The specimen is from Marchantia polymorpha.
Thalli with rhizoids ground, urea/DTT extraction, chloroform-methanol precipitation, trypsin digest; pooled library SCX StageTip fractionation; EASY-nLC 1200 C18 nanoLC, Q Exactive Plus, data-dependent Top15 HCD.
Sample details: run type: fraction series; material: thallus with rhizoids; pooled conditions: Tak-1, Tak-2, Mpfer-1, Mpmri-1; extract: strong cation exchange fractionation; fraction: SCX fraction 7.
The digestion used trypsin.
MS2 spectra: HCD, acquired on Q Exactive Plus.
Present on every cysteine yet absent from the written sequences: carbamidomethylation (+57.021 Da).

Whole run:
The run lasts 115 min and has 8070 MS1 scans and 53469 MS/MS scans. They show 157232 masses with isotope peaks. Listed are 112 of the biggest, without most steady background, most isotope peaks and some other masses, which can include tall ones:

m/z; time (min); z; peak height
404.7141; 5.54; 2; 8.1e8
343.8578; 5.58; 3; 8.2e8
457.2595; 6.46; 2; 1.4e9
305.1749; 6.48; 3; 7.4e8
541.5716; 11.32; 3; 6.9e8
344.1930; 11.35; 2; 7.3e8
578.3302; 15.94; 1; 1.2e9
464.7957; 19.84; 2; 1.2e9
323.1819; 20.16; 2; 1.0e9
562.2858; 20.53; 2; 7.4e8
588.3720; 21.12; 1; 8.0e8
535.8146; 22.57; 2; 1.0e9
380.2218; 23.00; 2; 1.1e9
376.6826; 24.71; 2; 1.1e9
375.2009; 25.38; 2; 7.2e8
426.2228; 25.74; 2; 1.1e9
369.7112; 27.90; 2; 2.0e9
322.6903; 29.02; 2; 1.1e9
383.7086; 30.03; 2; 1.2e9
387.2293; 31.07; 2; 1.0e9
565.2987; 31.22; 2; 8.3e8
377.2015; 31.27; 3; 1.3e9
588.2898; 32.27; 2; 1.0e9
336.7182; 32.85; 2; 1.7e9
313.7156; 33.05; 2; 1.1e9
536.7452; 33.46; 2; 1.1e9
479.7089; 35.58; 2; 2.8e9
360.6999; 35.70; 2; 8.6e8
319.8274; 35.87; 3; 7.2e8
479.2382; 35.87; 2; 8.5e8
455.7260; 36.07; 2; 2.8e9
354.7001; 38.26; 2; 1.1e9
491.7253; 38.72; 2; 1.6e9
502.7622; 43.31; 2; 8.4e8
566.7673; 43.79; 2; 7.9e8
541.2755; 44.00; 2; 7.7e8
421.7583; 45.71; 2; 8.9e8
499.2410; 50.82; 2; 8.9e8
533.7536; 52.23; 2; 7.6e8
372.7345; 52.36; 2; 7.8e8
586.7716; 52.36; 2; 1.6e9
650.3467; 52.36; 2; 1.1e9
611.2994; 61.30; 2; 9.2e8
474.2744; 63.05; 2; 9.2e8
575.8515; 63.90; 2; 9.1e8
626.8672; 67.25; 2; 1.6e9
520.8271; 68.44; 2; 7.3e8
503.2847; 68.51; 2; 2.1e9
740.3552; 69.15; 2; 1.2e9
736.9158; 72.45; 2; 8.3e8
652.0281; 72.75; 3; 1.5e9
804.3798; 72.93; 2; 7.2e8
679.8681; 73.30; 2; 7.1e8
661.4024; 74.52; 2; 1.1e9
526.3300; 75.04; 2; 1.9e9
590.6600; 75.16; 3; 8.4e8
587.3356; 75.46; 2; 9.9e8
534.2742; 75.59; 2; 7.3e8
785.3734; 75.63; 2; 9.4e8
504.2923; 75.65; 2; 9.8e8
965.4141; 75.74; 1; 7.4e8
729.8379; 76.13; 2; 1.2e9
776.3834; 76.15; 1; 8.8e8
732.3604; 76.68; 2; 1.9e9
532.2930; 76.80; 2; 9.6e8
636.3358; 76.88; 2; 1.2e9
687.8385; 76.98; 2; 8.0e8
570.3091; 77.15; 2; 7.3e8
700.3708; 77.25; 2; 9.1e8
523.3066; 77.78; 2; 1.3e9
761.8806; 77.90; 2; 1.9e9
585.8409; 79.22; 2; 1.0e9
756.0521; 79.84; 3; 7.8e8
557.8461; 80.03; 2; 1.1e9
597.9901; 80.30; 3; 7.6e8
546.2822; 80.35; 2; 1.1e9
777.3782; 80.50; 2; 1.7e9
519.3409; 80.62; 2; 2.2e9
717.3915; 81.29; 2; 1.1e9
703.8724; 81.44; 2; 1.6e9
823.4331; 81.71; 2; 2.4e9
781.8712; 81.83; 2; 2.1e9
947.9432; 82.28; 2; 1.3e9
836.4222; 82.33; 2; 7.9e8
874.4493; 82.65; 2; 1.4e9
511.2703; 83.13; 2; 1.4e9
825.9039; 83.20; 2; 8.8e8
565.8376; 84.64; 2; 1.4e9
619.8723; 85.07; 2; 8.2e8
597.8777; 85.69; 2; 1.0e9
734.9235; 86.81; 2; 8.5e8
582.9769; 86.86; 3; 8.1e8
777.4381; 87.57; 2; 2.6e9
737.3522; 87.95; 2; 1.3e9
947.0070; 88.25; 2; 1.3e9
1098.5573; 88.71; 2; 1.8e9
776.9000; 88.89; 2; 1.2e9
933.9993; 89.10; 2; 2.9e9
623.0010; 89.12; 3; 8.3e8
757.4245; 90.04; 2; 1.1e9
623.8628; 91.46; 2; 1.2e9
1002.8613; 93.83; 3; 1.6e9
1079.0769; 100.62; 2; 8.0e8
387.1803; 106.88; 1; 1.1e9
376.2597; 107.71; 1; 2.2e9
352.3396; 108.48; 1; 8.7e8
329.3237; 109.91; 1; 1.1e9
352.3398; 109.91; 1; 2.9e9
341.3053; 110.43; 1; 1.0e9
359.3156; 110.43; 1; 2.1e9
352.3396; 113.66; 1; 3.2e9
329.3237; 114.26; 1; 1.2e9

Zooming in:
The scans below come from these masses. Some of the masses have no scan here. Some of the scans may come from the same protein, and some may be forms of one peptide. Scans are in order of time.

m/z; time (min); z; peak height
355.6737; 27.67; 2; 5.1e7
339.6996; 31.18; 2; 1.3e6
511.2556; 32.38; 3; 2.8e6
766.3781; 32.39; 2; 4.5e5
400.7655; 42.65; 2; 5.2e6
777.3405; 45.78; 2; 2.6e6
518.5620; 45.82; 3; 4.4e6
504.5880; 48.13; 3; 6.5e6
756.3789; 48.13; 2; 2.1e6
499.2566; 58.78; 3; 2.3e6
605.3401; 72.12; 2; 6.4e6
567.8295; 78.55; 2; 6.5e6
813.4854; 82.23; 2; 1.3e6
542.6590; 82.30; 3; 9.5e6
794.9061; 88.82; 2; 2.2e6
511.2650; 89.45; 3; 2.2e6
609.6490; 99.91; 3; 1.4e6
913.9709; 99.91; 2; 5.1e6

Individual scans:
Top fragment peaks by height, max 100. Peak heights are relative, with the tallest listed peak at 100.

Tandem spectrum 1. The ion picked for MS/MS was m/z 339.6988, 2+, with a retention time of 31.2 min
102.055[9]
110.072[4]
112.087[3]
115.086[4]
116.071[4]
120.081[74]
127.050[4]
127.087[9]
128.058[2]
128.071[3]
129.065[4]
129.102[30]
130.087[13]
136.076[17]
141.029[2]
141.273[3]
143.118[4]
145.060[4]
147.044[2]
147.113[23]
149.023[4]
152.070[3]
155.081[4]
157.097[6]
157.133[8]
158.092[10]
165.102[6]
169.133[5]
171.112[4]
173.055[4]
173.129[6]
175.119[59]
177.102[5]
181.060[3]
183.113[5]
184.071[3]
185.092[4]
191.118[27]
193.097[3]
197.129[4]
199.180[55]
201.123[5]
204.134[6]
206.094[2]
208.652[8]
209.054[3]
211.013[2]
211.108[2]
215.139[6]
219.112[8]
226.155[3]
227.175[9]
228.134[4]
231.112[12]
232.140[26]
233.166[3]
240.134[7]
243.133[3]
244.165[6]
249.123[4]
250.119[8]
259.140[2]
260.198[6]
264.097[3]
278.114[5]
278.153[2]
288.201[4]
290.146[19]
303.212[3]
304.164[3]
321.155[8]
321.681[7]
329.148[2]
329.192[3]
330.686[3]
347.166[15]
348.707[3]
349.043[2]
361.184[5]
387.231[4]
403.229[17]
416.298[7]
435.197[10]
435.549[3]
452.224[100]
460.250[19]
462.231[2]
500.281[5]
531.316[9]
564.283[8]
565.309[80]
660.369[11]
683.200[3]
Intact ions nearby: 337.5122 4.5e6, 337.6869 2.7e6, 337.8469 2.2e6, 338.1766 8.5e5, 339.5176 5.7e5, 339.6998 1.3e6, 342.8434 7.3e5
Best match: not identified

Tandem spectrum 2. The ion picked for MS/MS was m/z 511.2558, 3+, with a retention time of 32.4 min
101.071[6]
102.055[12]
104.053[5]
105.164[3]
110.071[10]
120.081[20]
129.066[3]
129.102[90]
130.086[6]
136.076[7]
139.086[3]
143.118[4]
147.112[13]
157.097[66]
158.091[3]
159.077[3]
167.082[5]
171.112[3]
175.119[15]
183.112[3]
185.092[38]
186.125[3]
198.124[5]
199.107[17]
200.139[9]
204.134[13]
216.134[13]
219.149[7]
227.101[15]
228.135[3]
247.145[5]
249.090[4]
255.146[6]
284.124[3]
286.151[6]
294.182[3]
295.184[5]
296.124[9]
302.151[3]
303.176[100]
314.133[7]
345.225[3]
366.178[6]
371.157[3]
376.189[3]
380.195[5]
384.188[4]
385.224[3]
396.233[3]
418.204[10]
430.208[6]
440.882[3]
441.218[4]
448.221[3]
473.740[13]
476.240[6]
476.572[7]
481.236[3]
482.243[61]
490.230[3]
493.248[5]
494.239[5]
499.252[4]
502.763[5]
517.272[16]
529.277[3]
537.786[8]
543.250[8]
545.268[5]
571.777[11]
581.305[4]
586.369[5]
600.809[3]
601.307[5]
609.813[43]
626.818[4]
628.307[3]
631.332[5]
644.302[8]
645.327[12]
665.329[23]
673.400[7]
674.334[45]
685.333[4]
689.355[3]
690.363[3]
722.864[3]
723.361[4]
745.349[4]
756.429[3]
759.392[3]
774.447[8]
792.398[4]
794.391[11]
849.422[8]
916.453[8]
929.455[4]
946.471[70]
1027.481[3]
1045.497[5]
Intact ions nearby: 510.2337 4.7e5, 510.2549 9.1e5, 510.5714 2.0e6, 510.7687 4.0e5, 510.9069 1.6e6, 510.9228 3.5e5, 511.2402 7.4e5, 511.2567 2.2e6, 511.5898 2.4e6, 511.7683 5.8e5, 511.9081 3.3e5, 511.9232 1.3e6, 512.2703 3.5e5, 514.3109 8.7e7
Best match: SPEGSKPGFQVDQR - 0.99
Protein: CAP-Gly domain-containing protein (Mp_7g05910, A0AAF6BWL1)
Explained peaks:
303.176: y2
946.471: y8
157.097: a2
482.243: y13+++
674.334: y12++
609.813: y11++
185.092: b2
665.329: b7-H2O
120.081: imm. F
199.107: internal-PE-CO
517.272: y4
175.119: y1
227.101: internal-PE
473.740: y8++
216.134: internal-SK
645.327: y5
102.055: imm. E
418.204: y3
200.139: internal-QV-CO
296.124: b3-H2O
537.786: y9++
644.302: internal-PGFQVD
849.422: y7
314.133: b3
286.151: y2-NH3
101.071: imm. Q
430.208: internal-PGFQ
167.082: b2-H2O
198.124: internal-SK-H2O
581.305: y10++
723.361: y13++ iso1
792.398: y6
499.252: internal-PEGSK
529.277: y9-NH3++
490.230: internal-FQVD
228.135: internal-QV
600.809: y11-H2O++
722.864: y13++
371.157: b4
302.151: internal-PGF
628.307: y5-NH3
158.091: y1-NH3
284.124: internal-PEG

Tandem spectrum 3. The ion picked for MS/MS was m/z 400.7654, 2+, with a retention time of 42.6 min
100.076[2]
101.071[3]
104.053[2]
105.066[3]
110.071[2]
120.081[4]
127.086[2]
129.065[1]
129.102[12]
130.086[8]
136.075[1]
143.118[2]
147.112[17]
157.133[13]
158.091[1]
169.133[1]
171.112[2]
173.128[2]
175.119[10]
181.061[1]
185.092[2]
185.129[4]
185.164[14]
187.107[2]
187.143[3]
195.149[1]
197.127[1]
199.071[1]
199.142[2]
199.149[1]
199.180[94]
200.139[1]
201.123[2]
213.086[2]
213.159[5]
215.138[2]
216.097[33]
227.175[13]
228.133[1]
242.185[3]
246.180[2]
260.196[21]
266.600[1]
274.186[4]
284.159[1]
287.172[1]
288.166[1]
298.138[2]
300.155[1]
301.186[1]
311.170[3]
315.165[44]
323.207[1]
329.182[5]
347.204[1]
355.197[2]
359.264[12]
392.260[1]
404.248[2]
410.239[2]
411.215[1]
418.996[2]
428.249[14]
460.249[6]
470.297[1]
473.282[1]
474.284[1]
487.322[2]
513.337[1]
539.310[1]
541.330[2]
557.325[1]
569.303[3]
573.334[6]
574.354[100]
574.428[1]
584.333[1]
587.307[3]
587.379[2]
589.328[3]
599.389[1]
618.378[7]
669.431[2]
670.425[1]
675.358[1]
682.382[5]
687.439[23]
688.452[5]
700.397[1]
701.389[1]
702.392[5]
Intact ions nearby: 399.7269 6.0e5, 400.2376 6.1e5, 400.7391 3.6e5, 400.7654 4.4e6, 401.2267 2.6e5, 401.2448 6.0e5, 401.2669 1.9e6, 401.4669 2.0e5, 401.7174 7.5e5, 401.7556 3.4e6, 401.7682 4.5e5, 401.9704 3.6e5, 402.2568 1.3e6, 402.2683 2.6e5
Best match: LISQVIK - 0.90 or LISQVLK - 0.05
The sequence fits with Ile and with Leu.
Protein: Solanesyl diphosphate synthase (AXG93_509s1320, A0A176W998)
Explained peaks under the best match:
574.354: y5
199.180: a2
315.165: internal-SQV
216.097: internal-SQ
687.439: y6
260.196: y2
147.112: y1
185.164: internal-VI-CO
428.249: internal-ISQV
227.175: b2
359.264: y3
129.102: y1-H2O
130.086: y1-NH3
213.159: internal-VI
329.182: internal-ISQ
242.185: y2-H2O
101.071: imm. Q
311.170: internal-ISQ-H2O
487.322: y4
541.330: b5
201.123: internal-IS
669.431: y6-H2O
173.128: internal-IS-CO
470.297: y4-NH3
513.337: a5
557.325: y5-NH3
228.133: internal-QV
200.139: internal-QV-CO

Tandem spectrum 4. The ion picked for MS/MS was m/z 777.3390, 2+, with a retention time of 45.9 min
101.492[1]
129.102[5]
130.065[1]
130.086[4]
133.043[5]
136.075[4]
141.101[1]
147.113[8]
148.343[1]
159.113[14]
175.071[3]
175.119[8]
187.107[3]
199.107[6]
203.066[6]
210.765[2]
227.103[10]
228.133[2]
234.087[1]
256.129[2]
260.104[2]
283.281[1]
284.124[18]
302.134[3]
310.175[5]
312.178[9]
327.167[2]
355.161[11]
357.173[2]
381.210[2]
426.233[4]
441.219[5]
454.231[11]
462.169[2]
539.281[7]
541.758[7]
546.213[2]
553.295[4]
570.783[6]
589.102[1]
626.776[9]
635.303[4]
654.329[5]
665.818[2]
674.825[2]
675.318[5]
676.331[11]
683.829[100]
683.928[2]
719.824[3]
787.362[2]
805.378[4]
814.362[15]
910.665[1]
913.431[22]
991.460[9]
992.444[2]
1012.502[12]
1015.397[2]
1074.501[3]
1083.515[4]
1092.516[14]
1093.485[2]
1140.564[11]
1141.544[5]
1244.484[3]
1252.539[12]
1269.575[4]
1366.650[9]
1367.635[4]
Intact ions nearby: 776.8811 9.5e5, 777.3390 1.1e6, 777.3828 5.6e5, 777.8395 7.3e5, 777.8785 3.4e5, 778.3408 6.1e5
Best match: DSVCTWEHGTAYK - 0.99
Protein: BTB domain-containing protein (AXG93_903s1160, A0A176W107)
Explained peaks:
284.124: b3-H2O
1092.516: y9
1252.539: y10
676.331: y6
626.776: y10++
991.460: y8
147.113: y1
539.281: y5
203.066: b2
310.175: y2
133.043: imm. C(cam)
129.102: y1-H2O
136.075: imm. Y
130.086: y1-NH3
805.378: y7
719.824: y12++
302.134: b3
175.071: a2
1244.484: b11
1074.501: y9-H2O
381.210: y3
1015.397: b8
462.169: b4
787.362: y7-H2O

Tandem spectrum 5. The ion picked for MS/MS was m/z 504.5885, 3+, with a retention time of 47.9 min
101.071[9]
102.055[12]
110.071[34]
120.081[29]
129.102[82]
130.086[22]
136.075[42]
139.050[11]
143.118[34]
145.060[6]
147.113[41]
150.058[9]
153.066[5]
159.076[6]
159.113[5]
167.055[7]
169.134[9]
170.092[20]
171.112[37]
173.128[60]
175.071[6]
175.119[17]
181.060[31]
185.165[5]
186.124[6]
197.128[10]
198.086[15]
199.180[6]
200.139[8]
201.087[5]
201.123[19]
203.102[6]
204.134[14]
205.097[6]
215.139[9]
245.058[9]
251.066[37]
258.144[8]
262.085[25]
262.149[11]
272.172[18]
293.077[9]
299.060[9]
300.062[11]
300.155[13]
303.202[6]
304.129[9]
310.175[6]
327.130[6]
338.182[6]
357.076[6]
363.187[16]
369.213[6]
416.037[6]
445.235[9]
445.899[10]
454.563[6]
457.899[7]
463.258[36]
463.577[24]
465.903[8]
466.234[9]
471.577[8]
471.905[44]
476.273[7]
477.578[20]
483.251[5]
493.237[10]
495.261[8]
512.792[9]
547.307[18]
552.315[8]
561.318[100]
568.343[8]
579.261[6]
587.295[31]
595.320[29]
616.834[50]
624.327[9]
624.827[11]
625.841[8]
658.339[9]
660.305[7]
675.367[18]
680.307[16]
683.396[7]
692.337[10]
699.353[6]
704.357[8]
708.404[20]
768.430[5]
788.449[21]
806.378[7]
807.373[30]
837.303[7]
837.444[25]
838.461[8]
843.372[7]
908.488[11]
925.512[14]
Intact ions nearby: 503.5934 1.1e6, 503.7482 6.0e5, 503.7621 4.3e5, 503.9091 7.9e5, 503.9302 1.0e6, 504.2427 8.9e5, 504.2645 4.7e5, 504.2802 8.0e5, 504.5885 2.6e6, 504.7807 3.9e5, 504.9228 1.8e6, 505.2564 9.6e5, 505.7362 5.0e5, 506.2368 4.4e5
Best match: NM(ox)EPVHLQALSEK - 0.99
Protein: BTB domain-containing protein (AXG93_903s1160, A0A176W107)
Explained peaks:
561.318: y10++
129.102: y1-H2O
616.834: y11-H2O++
147.113: y1
463.258: y8++
110.071: imm. H
262.085: b2
130.086: y1-NH3
788.449: y7
547.307: y5
675.367: y6
363.187: y3
198.086: b2-CH4SO
925.512: y8
102.055: imm. E
908.488: y8-NH3
658.339: y6-NH3
245.058: b2-NH3
512.792: y9++
101.071: imm. Q
258.144: y2-H2O
625.841: y11++
552.315: y10-H2O++
660.305: b6-CH4SO
476.273: y4
699.353: y12++
327.130: b3-CH4SO
483.251: precursor-CH4SO+++
Likely co-fragmented peptide: VAELGTVYR, 2+, precursor 504.28. Ions: b2 171.112, y1 175.119, b3 300.155, y2 338.182, y5 595.320, y6 708.404, y7 837.444

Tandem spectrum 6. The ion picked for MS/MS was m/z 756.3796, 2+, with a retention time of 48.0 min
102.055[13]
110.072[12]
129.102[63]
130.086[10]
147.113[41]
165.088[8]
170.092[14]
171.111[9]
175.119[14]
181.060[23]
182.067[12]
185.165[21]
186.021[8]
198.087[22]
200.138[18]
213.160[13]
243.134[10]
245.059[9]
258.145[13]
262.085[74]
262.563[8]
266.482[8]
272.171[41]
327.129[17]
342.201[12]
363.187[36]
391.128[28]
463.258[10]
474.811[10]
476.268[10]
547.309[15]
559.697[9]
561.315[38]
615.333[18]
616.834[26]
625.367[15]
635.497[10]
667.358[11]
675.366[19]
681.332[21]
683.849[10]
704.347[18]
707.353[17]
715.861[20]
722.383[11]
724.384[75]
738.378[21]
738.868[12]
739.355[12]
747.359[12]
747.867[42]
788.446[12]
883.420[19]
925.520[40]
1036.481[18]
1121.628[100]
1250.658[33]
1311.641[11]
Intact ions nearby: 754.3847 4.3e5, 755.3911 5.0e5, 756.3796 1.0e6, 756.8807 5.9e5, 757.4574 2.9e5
The same neutral mass as scan 5, at another charge and at about the same time. The peaks in common include that scan's y3, y4, y5, y6, y7, y8, y8++ and y10++.
Best match: NM(ox)EPVHLQALSEK - 0.99
Protein: BTB domain-containing protein (AXG93_903s1160, A0A176W107)
Explained peaks:
1121.628: y10
724.384: precursor-CH4SO++
262.085: b2
129.102: y1-H2O
747.867: precursor-NH3++
147.113: y1
925.520: y8
561.315: y10++
363.187: y3
1250.658: y11
391.128: b3
616.834: y11-H2O++
198.087: b2-CH4SO
675.366: y6
1036.481: b9
327.129: b3-CH4SO
547.309: y5
258.145: y2-H2O
102.055: imm. E
788.446: y7
110.072: imm. H
130.086: y1-NH3
463.258: y8++
476.268: y4
245.059: b2-NH3

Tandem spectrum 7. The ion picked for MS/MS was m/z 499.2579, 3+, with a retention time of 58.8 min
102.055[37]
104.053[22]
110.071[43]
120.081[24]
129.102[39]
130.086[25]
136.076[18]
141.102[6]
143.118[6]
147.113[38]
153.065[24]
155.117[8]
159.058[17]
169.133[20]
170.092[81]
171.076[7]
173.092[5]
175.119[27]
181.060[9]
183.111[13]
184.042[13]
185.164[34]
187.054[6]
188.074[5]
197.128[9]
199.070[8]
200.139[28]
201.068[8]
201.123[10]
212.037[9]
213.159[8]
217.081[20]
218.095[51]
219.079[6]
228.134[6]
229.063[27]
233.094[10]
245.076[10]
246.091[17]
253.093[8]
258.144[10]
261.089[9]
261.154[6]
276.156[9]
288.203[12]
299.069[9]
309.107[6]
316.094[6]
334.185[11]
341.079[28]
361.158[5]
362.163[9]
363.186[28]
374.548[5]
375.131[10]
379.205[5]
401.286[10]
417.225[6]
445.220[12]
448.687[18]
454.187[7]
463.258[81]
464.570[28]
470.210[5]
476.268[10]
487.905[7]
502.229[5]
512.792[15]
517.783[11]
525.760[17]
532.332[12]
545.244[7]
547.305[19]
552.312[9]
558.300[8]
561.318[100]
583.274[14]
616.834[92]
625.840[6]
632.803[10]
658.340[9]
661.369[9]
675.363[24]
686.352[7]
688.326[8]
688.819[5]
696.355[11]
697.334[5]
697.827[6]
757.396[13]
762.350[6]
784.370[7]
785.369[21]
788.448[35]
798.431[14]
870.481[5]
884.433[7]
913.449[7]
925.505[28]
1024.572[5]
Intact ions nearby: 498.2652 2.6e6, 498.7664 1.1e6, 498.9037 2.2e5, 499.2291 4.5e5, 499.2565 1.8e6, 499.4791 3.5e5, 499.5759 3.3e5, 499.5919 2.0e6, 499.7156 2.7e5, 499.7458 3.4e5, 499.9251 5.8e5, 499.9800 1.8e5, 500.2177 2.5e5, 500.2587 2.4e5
Against scan 5, this peptide measures about 15.99 Da lighter. The peaks in common include that scan's y5, y6, y7, y8, y8++, y9++, y10++ and y11++. Moved by the same mass: scan 5's b2 to 246.091.
Best match: NMEPVHLQALSEK - 0.99
Protein: BTB domain-containing protein (AXG93_903s1160, A0A176W107)
Explained peaks:
561.318: y10++
616.834: y11-H2O++
463.258: y8++
218.095: a2
110.071: imm. H
129.102: y1-H2O
147.113: y1
102.055: imm. E
788.448: y7
363.186: y3
925.505: y8
229.063: b2-NH3
130.086: y1-NH3
675.363: y6
104.053: imm. M
169.133: internal-PV-CO
217.081: internal-SE
547.305: y5
246.091: b2
512.792: y9++
183.111: internal-LS-H2O
334.185: internal-PVH
375.131: b3
233.094: internal-ME-CO
476.268: y4
258.144: y2-H2O
201.123: internal-LS
552.312: y10-H2O++
276.156: y2
658.340: y6-NH3
261.089: internal-ME
197.128: internal-PV
199.070: internal-SE-H2O
625.840: y11++
1024.572: y9
379.205: internal-HLQ
502.229: b9-NH3++
374.548: y10+++
173.092: y3-H2O++
Likely co-fragmented peptide: NLDEEEVDHDHEMILR, 4+, precursor 499.23. Ions: y1 175.119, b2 228.134, y2 288.203, y3 401.286, y5 661.369, y6 798.431, y7 913.449

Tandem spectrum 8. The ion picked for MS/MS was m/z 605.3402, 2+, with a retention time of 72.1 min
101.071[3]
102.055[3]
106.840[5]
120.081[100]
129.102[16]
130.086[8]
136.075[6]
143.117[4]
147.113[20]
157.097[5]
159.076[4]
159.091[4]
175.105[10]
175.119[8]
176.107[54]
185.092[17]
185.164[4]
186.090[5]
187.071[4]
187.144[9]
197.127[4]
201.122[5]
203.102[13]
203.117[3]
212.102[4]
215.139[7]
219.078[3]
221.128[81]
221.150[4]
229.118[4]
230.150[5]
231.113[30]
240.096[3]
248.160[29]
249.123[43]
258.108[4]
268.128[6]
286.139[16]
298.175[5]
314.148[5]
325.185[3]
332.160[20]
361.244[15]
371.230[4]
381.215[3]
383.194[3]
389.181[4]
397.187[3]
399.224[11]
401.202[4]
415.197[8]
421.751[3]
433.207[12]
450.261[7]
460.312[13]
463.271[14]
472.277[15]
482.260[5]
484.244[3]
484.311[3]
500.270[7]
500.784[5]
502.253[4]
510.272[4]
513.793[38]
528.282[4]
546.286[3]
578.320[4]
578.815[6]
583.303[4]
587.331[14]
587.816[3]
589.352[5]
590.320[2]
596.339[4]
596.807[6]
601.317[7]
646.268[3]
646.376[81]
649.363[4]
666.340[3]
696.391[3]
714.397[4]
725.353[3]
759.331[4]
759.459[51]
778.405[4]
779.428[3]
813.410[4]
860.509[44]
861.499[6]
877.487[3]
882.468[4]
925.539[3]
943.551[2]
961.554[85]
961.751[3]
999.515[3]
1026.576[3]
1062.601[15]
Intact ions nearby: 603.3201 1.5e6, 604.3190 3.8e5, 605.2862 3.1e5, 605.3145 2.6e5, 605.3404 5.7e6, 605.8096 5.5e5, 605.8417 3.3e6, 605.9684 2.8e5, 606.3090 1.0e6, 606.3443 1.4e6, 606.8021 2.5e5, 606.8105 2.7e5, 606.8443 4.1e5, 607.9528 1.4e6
Best match: FTTTLGEVITK - 0.99
Protein: CBS domain-containing protein (AXG93_1154s1490, A0A176WT49)
Explained peaks:
120.081: imm. F
961.554: y9
221.128: a2
646.376: y6
759.459: y7
860.509: y8
249.123: b2
231.113: b2-H2O
248.160: y2
332.160: b3-H2O
147.113: y1
185.092: internal-TT-H2O
286.139: internal-GEV
129.102: y1-H2O
1062.601: y10
361.244: y3
472.277: y9-H2O++
203.102: internal-TT
460.312: y4
433.207: b4-H2O
399.224: internal-LGEV
175.105: internal-TT-CO
187.144: internal-TL-CO
130.086: y1-NH3
215.139: internal-TL
268.128: internal-GEV-H2O
589.352: y5
201.122: internal-EV-CO
230.150: y2-H2O
229.118: internal-EV
371.230: y7-H2O++
401.202: internal-TLGE
159.076: internal-GE-CO
197.127: internal-TL-H2O
187.071: internal-GE
102.055: imm. E
421.751: y8-H2O++
546.286: b5-H2O
943.551: y9-H2O

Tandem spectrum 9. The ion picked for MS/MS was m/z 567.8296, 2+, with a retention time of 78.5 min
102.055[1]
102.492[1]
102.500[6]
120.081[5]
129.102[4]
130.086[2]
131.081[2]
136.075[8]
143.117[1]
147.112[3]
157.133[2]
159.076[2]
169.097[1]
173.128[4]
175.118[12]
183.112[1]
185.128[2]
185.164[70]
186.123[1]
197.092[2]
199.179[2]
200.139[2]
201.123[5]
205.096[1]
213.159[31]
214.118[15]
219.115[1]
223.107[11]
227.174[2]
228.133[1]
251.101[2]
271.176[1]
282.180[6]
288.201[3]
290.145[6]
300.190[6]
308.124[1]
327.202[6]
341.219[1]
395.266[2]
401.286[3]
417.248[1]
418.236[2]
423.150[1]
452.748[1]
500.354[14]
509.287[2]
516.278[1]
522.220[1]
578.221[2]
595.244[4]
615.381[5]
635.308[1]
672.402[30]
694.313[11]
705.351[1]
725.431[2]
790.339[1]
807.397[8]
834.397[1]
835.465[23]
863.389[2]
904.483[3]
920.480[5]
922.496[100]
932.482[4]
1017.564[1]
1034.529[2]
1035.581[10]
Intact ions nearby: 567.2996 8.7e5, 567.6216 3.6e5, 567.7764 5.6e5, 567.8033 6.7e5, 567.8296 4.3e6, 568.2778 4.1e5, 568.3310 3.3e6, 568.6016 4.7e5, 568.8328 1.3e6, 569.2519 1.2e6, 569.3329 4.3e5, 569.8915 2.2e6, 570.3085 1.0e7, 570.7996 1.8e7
Best match: VLSYGDVLLR - 0.99
Protein: Ubiquitin-like protease family profile domain-containing protein (AXG93_412s1150, A0A176VQU3)
Explained peaks:
922.496: y8
185.164: a2
213.159: b2
672.402: y6
835.465: y7
500.354: y4
175.118: y1
223.107: internal-SY-CO
1035.581: y9
136.075: imm. Y
282.180: b3-H2O
300.190: b3
201.123: internal-LS
615.381: y5
173.128: internal-LS-CO
401.286: y3
904.483: y8-H2O
288.201: y2
251.101: internal-SY
227.174: internal-LL
199.179: internal-LL-CO
418.236: y7++
509.287: y9-H2O++
423.150: internal-SYGD
452.748: y8-H2O++
1017.564: y9-H2O
635.308: b6
183.112: internal-LS-H2O
308.124: internal-SYG
271.176: y2-NH3

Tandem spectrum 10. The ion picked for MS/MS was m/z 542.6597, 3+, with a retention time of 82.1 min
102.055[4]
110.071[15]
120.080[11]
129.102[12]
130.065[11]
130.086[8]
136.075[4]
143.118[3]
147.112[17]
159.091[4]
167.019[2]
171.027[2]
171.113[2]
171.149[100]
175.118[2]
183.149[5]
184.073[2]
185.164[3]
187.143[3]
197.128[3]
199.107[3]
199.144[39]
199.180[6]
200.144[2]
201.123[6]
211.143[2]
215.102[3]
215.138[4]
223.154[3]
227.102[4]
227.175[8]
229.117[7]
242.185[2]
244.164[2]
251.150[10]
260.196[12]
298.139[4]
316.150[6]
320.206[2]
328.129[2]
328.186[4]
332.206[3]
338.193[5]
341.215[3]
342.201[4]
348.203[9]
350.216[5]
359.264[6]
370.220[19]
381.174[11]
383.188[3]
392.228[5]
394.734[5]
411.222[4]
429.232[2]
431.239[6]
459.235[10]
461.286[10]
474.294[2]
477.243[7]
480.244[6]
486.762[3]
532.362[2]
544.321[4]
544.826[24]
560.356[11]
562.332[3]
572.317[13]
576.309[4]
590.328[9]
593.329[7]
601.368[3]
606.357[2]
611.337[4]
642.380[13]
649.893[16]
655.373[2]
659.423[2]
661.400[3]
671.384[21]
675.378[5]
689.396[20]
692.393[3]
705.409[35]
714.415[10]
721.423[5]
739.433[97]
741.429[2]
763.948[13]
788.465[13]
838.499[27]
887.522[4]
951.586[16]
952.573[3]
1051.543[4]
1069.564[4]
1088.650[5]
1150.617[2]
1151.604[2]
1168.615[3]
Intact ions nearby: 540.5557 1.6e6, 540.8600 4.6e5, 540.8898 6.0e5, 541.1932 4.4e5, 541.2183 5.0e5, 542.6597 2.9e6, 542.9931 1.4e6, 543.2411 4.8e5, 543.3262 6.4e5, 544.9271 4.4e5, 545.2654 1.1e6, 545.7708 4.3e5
Best match: VVEPLHLVPPADVLK - 0.99
Protein: BTB domain-containing protein (AXG93_903s1160, A0A176W107)
Explained peaks:
171.149: a2
739.433: y7
199.144: b2
705.409: y13-H2O++
838.499: y8
544.826: y10++
370.220: y7++
147.112: y1
649.893: y12++
951.586: y9
110.071: imm. H
642.380: y6
763.948: y14++
788.465: b7
129.102: y1-H2O
260.196: y2
560.356: internal-PLHLV
381.174: internal-PPAD
714.415: y13++
251.150: internal-LH
461.286: internal-PLHL
348.203: internal-PLH
130.086: y1-NH3
593.329: internal-PPADVL
477.243: internal-EPLH
229.117: internal-VE
201.123: internal-VE-CO
359.264: y3
480.244: internal-PPADV
1088.650: y10
350.216: internal-HLV
183.149: internal-PL-CO
675.378: b6
394.734: b7++
721.423: y7-H2O
338.193: b6++
102.055: imm. E
227.102: internal-EP
328.186: b3
223.154: internal-LH-CO
199.107: internal-EP-CO
601.368: y11++
215.102: internal-DV
197.128: internal-VP
474.294: y4
211.143: internal-PL
242.185: y2-H2O

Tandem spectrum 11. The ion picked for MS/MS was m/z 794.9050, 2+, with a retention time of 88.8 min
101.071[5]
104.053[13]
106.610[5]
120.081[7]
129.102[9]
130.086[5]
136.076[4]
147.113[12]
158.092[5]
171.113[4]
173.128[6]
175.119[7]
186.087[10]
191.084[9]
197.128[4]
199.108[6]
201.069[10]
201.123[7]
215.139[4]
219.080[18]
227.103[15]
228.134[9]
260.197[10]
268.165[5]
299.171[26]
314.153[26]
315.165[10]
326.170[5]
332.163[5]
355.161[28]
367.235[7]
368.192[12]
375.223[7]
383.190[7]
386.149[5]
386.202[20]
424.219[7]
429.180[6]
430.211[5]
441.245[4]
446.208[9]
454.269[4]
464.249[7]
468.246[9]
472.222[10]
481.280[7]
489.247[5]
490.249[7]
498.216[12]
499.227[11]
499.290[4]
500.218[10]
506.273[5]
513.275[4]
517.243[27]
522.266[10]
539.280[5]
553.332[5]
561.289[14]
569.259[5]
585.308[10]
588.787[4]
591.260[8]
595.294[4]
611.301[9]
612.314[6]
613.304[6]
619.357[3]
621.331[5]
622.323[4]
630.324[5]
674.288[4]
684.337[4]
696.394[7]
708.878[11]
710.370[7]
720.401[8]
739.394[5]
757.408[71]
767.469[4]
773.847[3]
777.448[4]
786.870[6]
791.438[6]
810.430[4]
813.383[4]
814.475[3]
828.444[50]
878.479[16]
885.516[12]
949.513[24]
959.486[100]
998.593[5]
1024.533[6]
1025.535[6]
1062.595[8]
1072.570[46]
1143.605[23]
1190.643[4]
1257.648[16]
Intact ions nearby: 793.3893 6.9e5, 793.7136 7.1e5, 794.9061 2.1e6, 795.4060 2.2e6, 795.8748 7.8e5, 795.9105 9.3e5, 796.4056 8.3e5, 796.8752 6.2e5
Best match: MSLNAIMAPVADDLK - 0.99
Protein: Solanesyl diphosphate synthase (AXG93_509s1320, A0A176W998)
Explained peaks:
959.486: y9
757.408: y7
828.444: y8
1072.570: y10
517.243: b5
314.153: b3-H2O
299.171: internal-LNA
1143.605: y11
386.202: internal-SLNA
219.080: b2
1257.648: y12
561.289: y5
104.053: imm. M
498.216: internal-PVADD
147.113: y1
315.165: internal-SLN
201.069: b2-H2O
260.197: y2
500.218: b5-NH3
186.087: internal-NA
228.134: internal-LN
129.102: y1-H2O
611.301: internal-PVADDL
191.084: a2
446.208: b4
490.249: y4
383.190: internal-PVAD
375.223: y3
201.123: internal-SL
612.314: b6-H2O
613.304: b6-NH3
429.180: b4-NH3
173.128: internal-SL-CO
630.324: b6
332.163: b3
130.086: y1-NH3
739.394: y7-H2O
158.092: internal-NA-CO
268.165: internal-APV
489.247: a5
430.211: internal-NAIM
197.128: internal-PV
171.113: internal-VA
810.430: y8-H2O

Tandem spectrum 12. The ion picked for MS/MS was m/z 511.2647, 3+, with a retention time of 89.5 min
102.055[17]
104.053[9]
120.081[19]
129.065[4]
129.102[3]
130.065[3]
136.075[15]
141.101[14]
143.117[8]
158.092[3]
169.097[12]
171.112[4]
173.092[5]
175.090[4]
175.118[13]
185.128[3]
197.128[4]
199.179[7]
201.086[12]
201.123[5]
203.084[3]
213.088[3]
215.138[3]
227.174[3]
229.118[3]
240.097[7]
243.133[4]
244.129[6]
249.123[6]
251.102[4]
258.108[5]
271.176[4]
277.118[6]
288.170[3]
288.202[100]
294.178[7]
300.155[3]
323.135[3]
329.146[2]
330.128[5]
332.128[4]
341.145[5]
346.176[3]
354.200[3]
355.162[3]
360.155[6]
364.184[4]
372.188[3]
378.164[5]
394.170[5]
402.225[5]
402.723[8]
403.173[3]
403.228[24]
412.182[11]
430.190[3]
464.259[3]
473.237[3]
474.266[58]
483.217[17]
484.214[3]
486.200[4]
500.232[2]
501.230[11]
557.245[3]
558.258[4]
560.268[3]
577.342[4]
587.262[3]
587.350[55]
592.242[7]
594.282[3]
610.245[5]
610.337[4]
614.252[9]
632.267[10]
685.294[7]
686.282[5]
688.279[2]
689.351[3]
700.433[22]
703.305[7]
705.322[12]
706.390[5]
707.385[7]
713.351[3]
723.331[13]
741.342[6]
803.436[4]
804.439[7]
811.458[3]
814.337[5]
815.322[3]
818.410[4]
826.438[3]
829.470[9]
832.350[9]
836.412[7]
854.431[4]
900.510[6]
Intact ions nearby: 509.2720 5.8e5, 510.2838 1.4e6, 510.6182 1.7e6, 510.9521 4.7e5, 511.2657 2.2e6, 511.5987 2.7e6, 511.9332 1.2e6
Best match: EQTAAMAELIADLR - 0.99
Protein: BTB domain-containing protein (AXG93_903s1160, A0A176W107)
Explained peaks:
288.202: y2
474.266: y4
587.350: y5
403.228: y3
700.433: y6
483.217: b5-H2O
102.055: a1
175.118: y1
201.086: internal-AE
412.182: b4-H2O
501.230: b5
632.267: b6
832.350: b8
104.053: imm. M
829.470: y7
614.252: b6-H2O
294.178: y5++
240.097: b2-H2O
685.294: b7-H2O
703.305: b7
199.179: internal-LI-CO
900.510: y8
244.129: internal-TAA
258.108: b2
814.337: b8-H2O
341.145: b3-H2O
201.123: internal-DL-CO
686.282: b7-NH3
173.092: internal-TA
332.128: internal-MAE
271.176: y2-NH3
243.133: internal-EL
175.090: internal-AM-CO
215.138: internal-EL-CO
372.188: internal-QTAA
473.237: a5
811.458: y7-H2O
300.155: internal-IAD
227.174: internal-LI
815.322: b8-NH3
430.190: b4
203.084: internal-AM
185.128: internal-IA
229.118: internal-DL
158.092: y1-NH3

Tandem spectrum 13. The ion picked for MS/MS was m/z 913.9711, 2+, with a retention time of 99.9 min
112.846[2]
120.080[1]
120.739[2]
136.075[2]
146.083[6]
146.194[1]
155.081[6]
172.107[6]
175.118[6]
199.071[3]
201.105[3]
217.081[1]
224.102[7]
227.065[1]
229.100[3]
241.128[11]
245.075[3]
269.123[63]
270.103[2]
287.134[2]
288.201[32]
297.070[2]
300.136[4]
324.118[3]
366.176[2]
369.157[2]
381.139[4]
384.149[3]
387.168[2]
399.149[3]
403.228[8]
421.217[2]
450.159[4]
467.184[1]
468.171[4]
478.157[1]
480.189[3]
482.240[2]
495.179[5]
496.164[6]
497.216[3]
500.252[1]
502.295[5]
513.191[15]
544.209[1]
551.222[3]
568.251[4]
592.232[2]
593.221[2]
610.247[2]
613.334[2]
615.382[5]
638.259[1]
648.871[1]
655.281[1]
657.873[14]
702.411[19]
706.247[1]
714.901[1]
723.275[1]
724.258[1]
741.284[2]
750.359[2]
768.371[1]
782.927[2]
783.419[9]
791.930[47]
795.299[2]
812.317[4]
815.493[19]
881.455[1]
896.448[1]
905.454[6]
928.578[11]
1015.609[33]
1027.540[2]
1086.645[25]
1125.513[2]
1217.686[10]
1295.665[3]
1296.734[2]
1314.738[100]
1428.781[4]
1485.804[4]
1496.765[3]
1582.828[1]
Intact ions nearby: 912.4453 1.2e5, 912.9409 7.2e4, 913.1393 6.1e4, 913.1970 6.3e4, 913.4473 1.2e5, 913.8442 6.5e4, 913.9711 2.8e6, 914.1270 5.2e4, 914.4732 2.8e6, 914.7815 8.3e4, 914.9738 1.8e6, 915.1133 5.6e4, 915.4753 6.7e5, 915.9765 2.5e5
Best match: EDPGNPMASLLSLVDLR - 0.99
Protein: BTB domain-containing protein (AXG93_903s1160, A0A176W107)
Explained peaks:
1314.738: y12
269.123: internal-PGN
791.930: y15++
1015.609: y9
288.201: y2
1086.645: y10
815.493: y7
702.411: y6
513.191: b5
657.873: y12++
928.578: y8
1217.686: y11
783.419: y15-NH3++
403.228: y3
905.454: precursor-NH3++
496.164: b5-NH3
155.081: internal-PG
175.118: y1
495.179: b5-H2O
502.295: y4
615.382: y5
568.251: internal-PGNPMA
1428.781: y13
1485.804: y14
381.139: b4-H2O
812.317: b8
300.136: internal-PMA
229.100: internal-PM
245.075: b2
384.149: internal-DPGN
201.105: internal-PM-CO
399.149: b4
497.216: internal-PGNPM
324.118: b3-H2O
366.176: internal-PGNP
1296.734: y12-H2O
613.334: internal-PMASLL
741.284: b7
592.232: b6-H2O
387.168: internal-PMAS
782.927: y15-H2O++
795.299: b8-NH3
1125.513: b11
593.221: b6-NH3
610.247: b6
500.252: internal-PMASL
648.871: y12-H2O++
723.275: b7-H2O
227.065: b2-H2O
724.258: b7-NH3
217.081: a2

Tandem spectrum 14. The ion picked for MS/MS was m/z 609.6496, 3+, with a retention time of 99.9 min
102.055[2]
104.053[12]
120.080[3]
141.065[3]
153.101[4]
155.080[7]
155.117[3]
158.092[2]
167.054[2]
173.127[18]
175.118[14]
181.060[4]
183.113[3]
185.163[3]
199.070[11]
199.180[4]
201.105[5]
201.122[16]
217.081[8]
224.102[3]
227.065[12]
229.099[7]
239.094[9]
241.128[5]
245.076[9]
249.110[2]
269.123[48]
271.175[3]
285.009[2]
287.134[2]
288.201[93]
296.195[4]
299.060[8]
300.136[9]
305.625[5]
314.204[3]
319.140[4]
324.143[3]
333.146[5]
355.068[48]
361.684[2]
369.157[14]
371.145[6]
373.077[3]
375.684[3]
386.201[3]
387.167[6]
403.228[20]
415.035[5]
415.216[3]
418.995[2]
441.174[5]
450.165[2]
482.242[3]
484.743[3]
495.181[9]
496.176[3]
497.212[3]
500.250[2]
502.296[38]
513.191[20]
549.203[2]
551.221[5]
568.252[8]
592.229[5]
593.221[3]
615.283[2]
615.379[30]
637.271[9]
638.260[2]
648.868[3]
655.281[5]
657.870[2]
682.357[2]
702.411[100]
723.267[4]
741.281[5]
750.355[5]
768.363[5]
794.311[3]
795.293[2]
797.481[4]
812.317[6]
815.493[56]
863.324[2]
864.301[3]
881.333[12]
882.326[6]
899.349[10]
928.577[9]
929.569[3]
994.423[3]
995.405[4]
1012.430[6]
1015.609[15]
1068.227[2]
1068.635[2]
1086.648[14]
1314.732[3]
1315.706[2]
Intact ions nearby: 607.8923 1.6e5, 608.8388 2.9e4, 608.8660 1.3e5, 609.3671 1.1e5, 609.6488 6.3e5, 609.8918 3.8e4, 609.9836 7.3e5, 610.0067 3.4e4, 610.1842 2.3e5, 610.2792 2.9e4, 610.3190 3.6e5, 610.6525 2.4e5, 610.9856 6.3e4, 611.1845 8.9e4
Same neutral mass as scan 13, in a different charge state and at about the same time. Shared peaks include that scan's y5, y6, y7, y8, y9, y10, y12 and y12++.
Best match: EDPGNPMASLLSLVDLR - 0.99
Protein: BTB domain-containing protein (AXG93_903s1160, A0A176W107)
Explained peaks:
702.411: y6
288.201: y2
815.493: y7
269.123: internal-PGN
502.296: y4
615.379: y5
403.228: y3
513.191: b5
173.127: internal-SL-CO
201.122: internal-SL
1015.609: y9
1086.648: y10
175.118: y1
227.065: b2-H2O
104.053: imm. M
881.333: b9-H2O
899.349: b9
495.181: b5-H2O
245.076: b2
300.136: internal-PMA
928.577: y8
568.252: internal-PGNPMA
217.081: a2
155.080: internal-PG
229.099: internal-PM
812.317: b8
387.167: internal-PMAS
882.326: b9-NH3
1012.430: b10
592.229: b6-H2O
741.281: b7
201.105: internal-PM-CO
296.195: internal-SLL-H2O
797.481: y7-H2O
723.267: b7-H2O
995.405: b10-NH3
648.868: y12-H2O++
994.423: b10-H2O
497.212: internal-PGNPM
794.311: b8-H2O
1314.732: y12
415.216: internal-SLVD
386.201: y3-NH3
271.175: y2-NH3
183.113: internal-SL-H2O
314.204: internal-SLL
593.221: b6-NH3
1068.635: y10-H2O
102.055: a1
795.293: b8-NH3
657.870: y12++
158.092: y1-NH3
500.250: internal-PMASL

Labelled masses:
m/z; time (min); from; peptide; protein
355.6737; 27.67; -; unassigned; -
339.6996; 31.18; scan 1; unassigned; -
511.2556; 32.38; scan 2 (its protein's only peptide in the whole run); SPEGSKPGFQVDQR; CAP-Gly domain-containing protein (A0AAF6BWL1) (rests on one peptide)
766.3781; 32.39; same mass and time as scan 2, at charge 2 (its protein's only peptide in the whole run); SPEGSKPGFQVDQR; CAP-Gly domain-containing protein (A0AAF6BWL1) (rests on one peptide)
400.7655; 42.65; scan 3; LISQVIK; Solanesyl diphosphate synthase (A0A176W998)
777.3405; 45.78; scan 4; DSVCTWEHGTAYK; BTB domain-containing protein (A0A176W107)
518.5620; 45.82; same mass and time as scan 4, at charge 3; DSVCTWEHGTAYK; BTB domain-containing protein (A0A176W107)
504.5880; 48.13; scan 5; NM(ox)EPVHLQALSEK; BTB domain-containing protein (A0A176W107)
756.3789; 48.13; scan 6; NM(ox)EPVHLQALSEK; BTB domain-containing protein (A0A176W107)
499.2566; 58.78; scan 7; NMEPVHLQALSEK; BTB domain-containing protein (A0A176W107)
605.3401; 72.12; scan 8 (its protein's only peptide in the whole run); FTTTLGEVITK; CBS domain-containing protein (A0A176WT49) (rests on one peptide)
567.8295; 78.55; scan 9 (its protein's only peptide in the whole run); VLSYGDVLLR; Ubiquitin-like protease family profile domain-containing protein (A0A176VQU3) (rests on one peptide)
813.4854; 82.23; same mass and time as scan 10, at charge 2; VVEPLHLVPPADVLK; BTB domain-containing protein (A0A176W107)
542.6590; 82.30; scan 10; VVEPLHLVPPADVLK; BTB domain-containing protein (A0A176W107)
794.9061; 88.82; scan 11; MSLNAIMAPVADDLK; Solanesyl diphosphate synthase (A0A176W998)
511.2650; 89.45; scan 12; EQTAAMAELIADLR; BTB domain-containing protein (A0A176W107)
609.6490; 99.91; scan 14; EDPGNPMASLLSLVDLR; BTB domain-containing protein (A0A176W107)
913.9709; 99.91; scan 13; EDPGNPMASLLSLVDLR; BTB domain-containing protein (A0A176W107)

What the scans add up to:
- Scans 3 and 11: 2 peptides of Solanesyl diphosphate synthase (AXG93_509s1320, A0A176W998). These scans cover residues 142-156 and 281-287 of its 466 residues.
- Scans 4, 5, 6, 7, 10, 12, 13 and 14: 5 peptides of BTB domain-containing protein (AXG93_903s1160, A0A176W107). These scans cover residues 11-24, 172-184, 269-285, 295-309 and 325-337 of its 523 residues.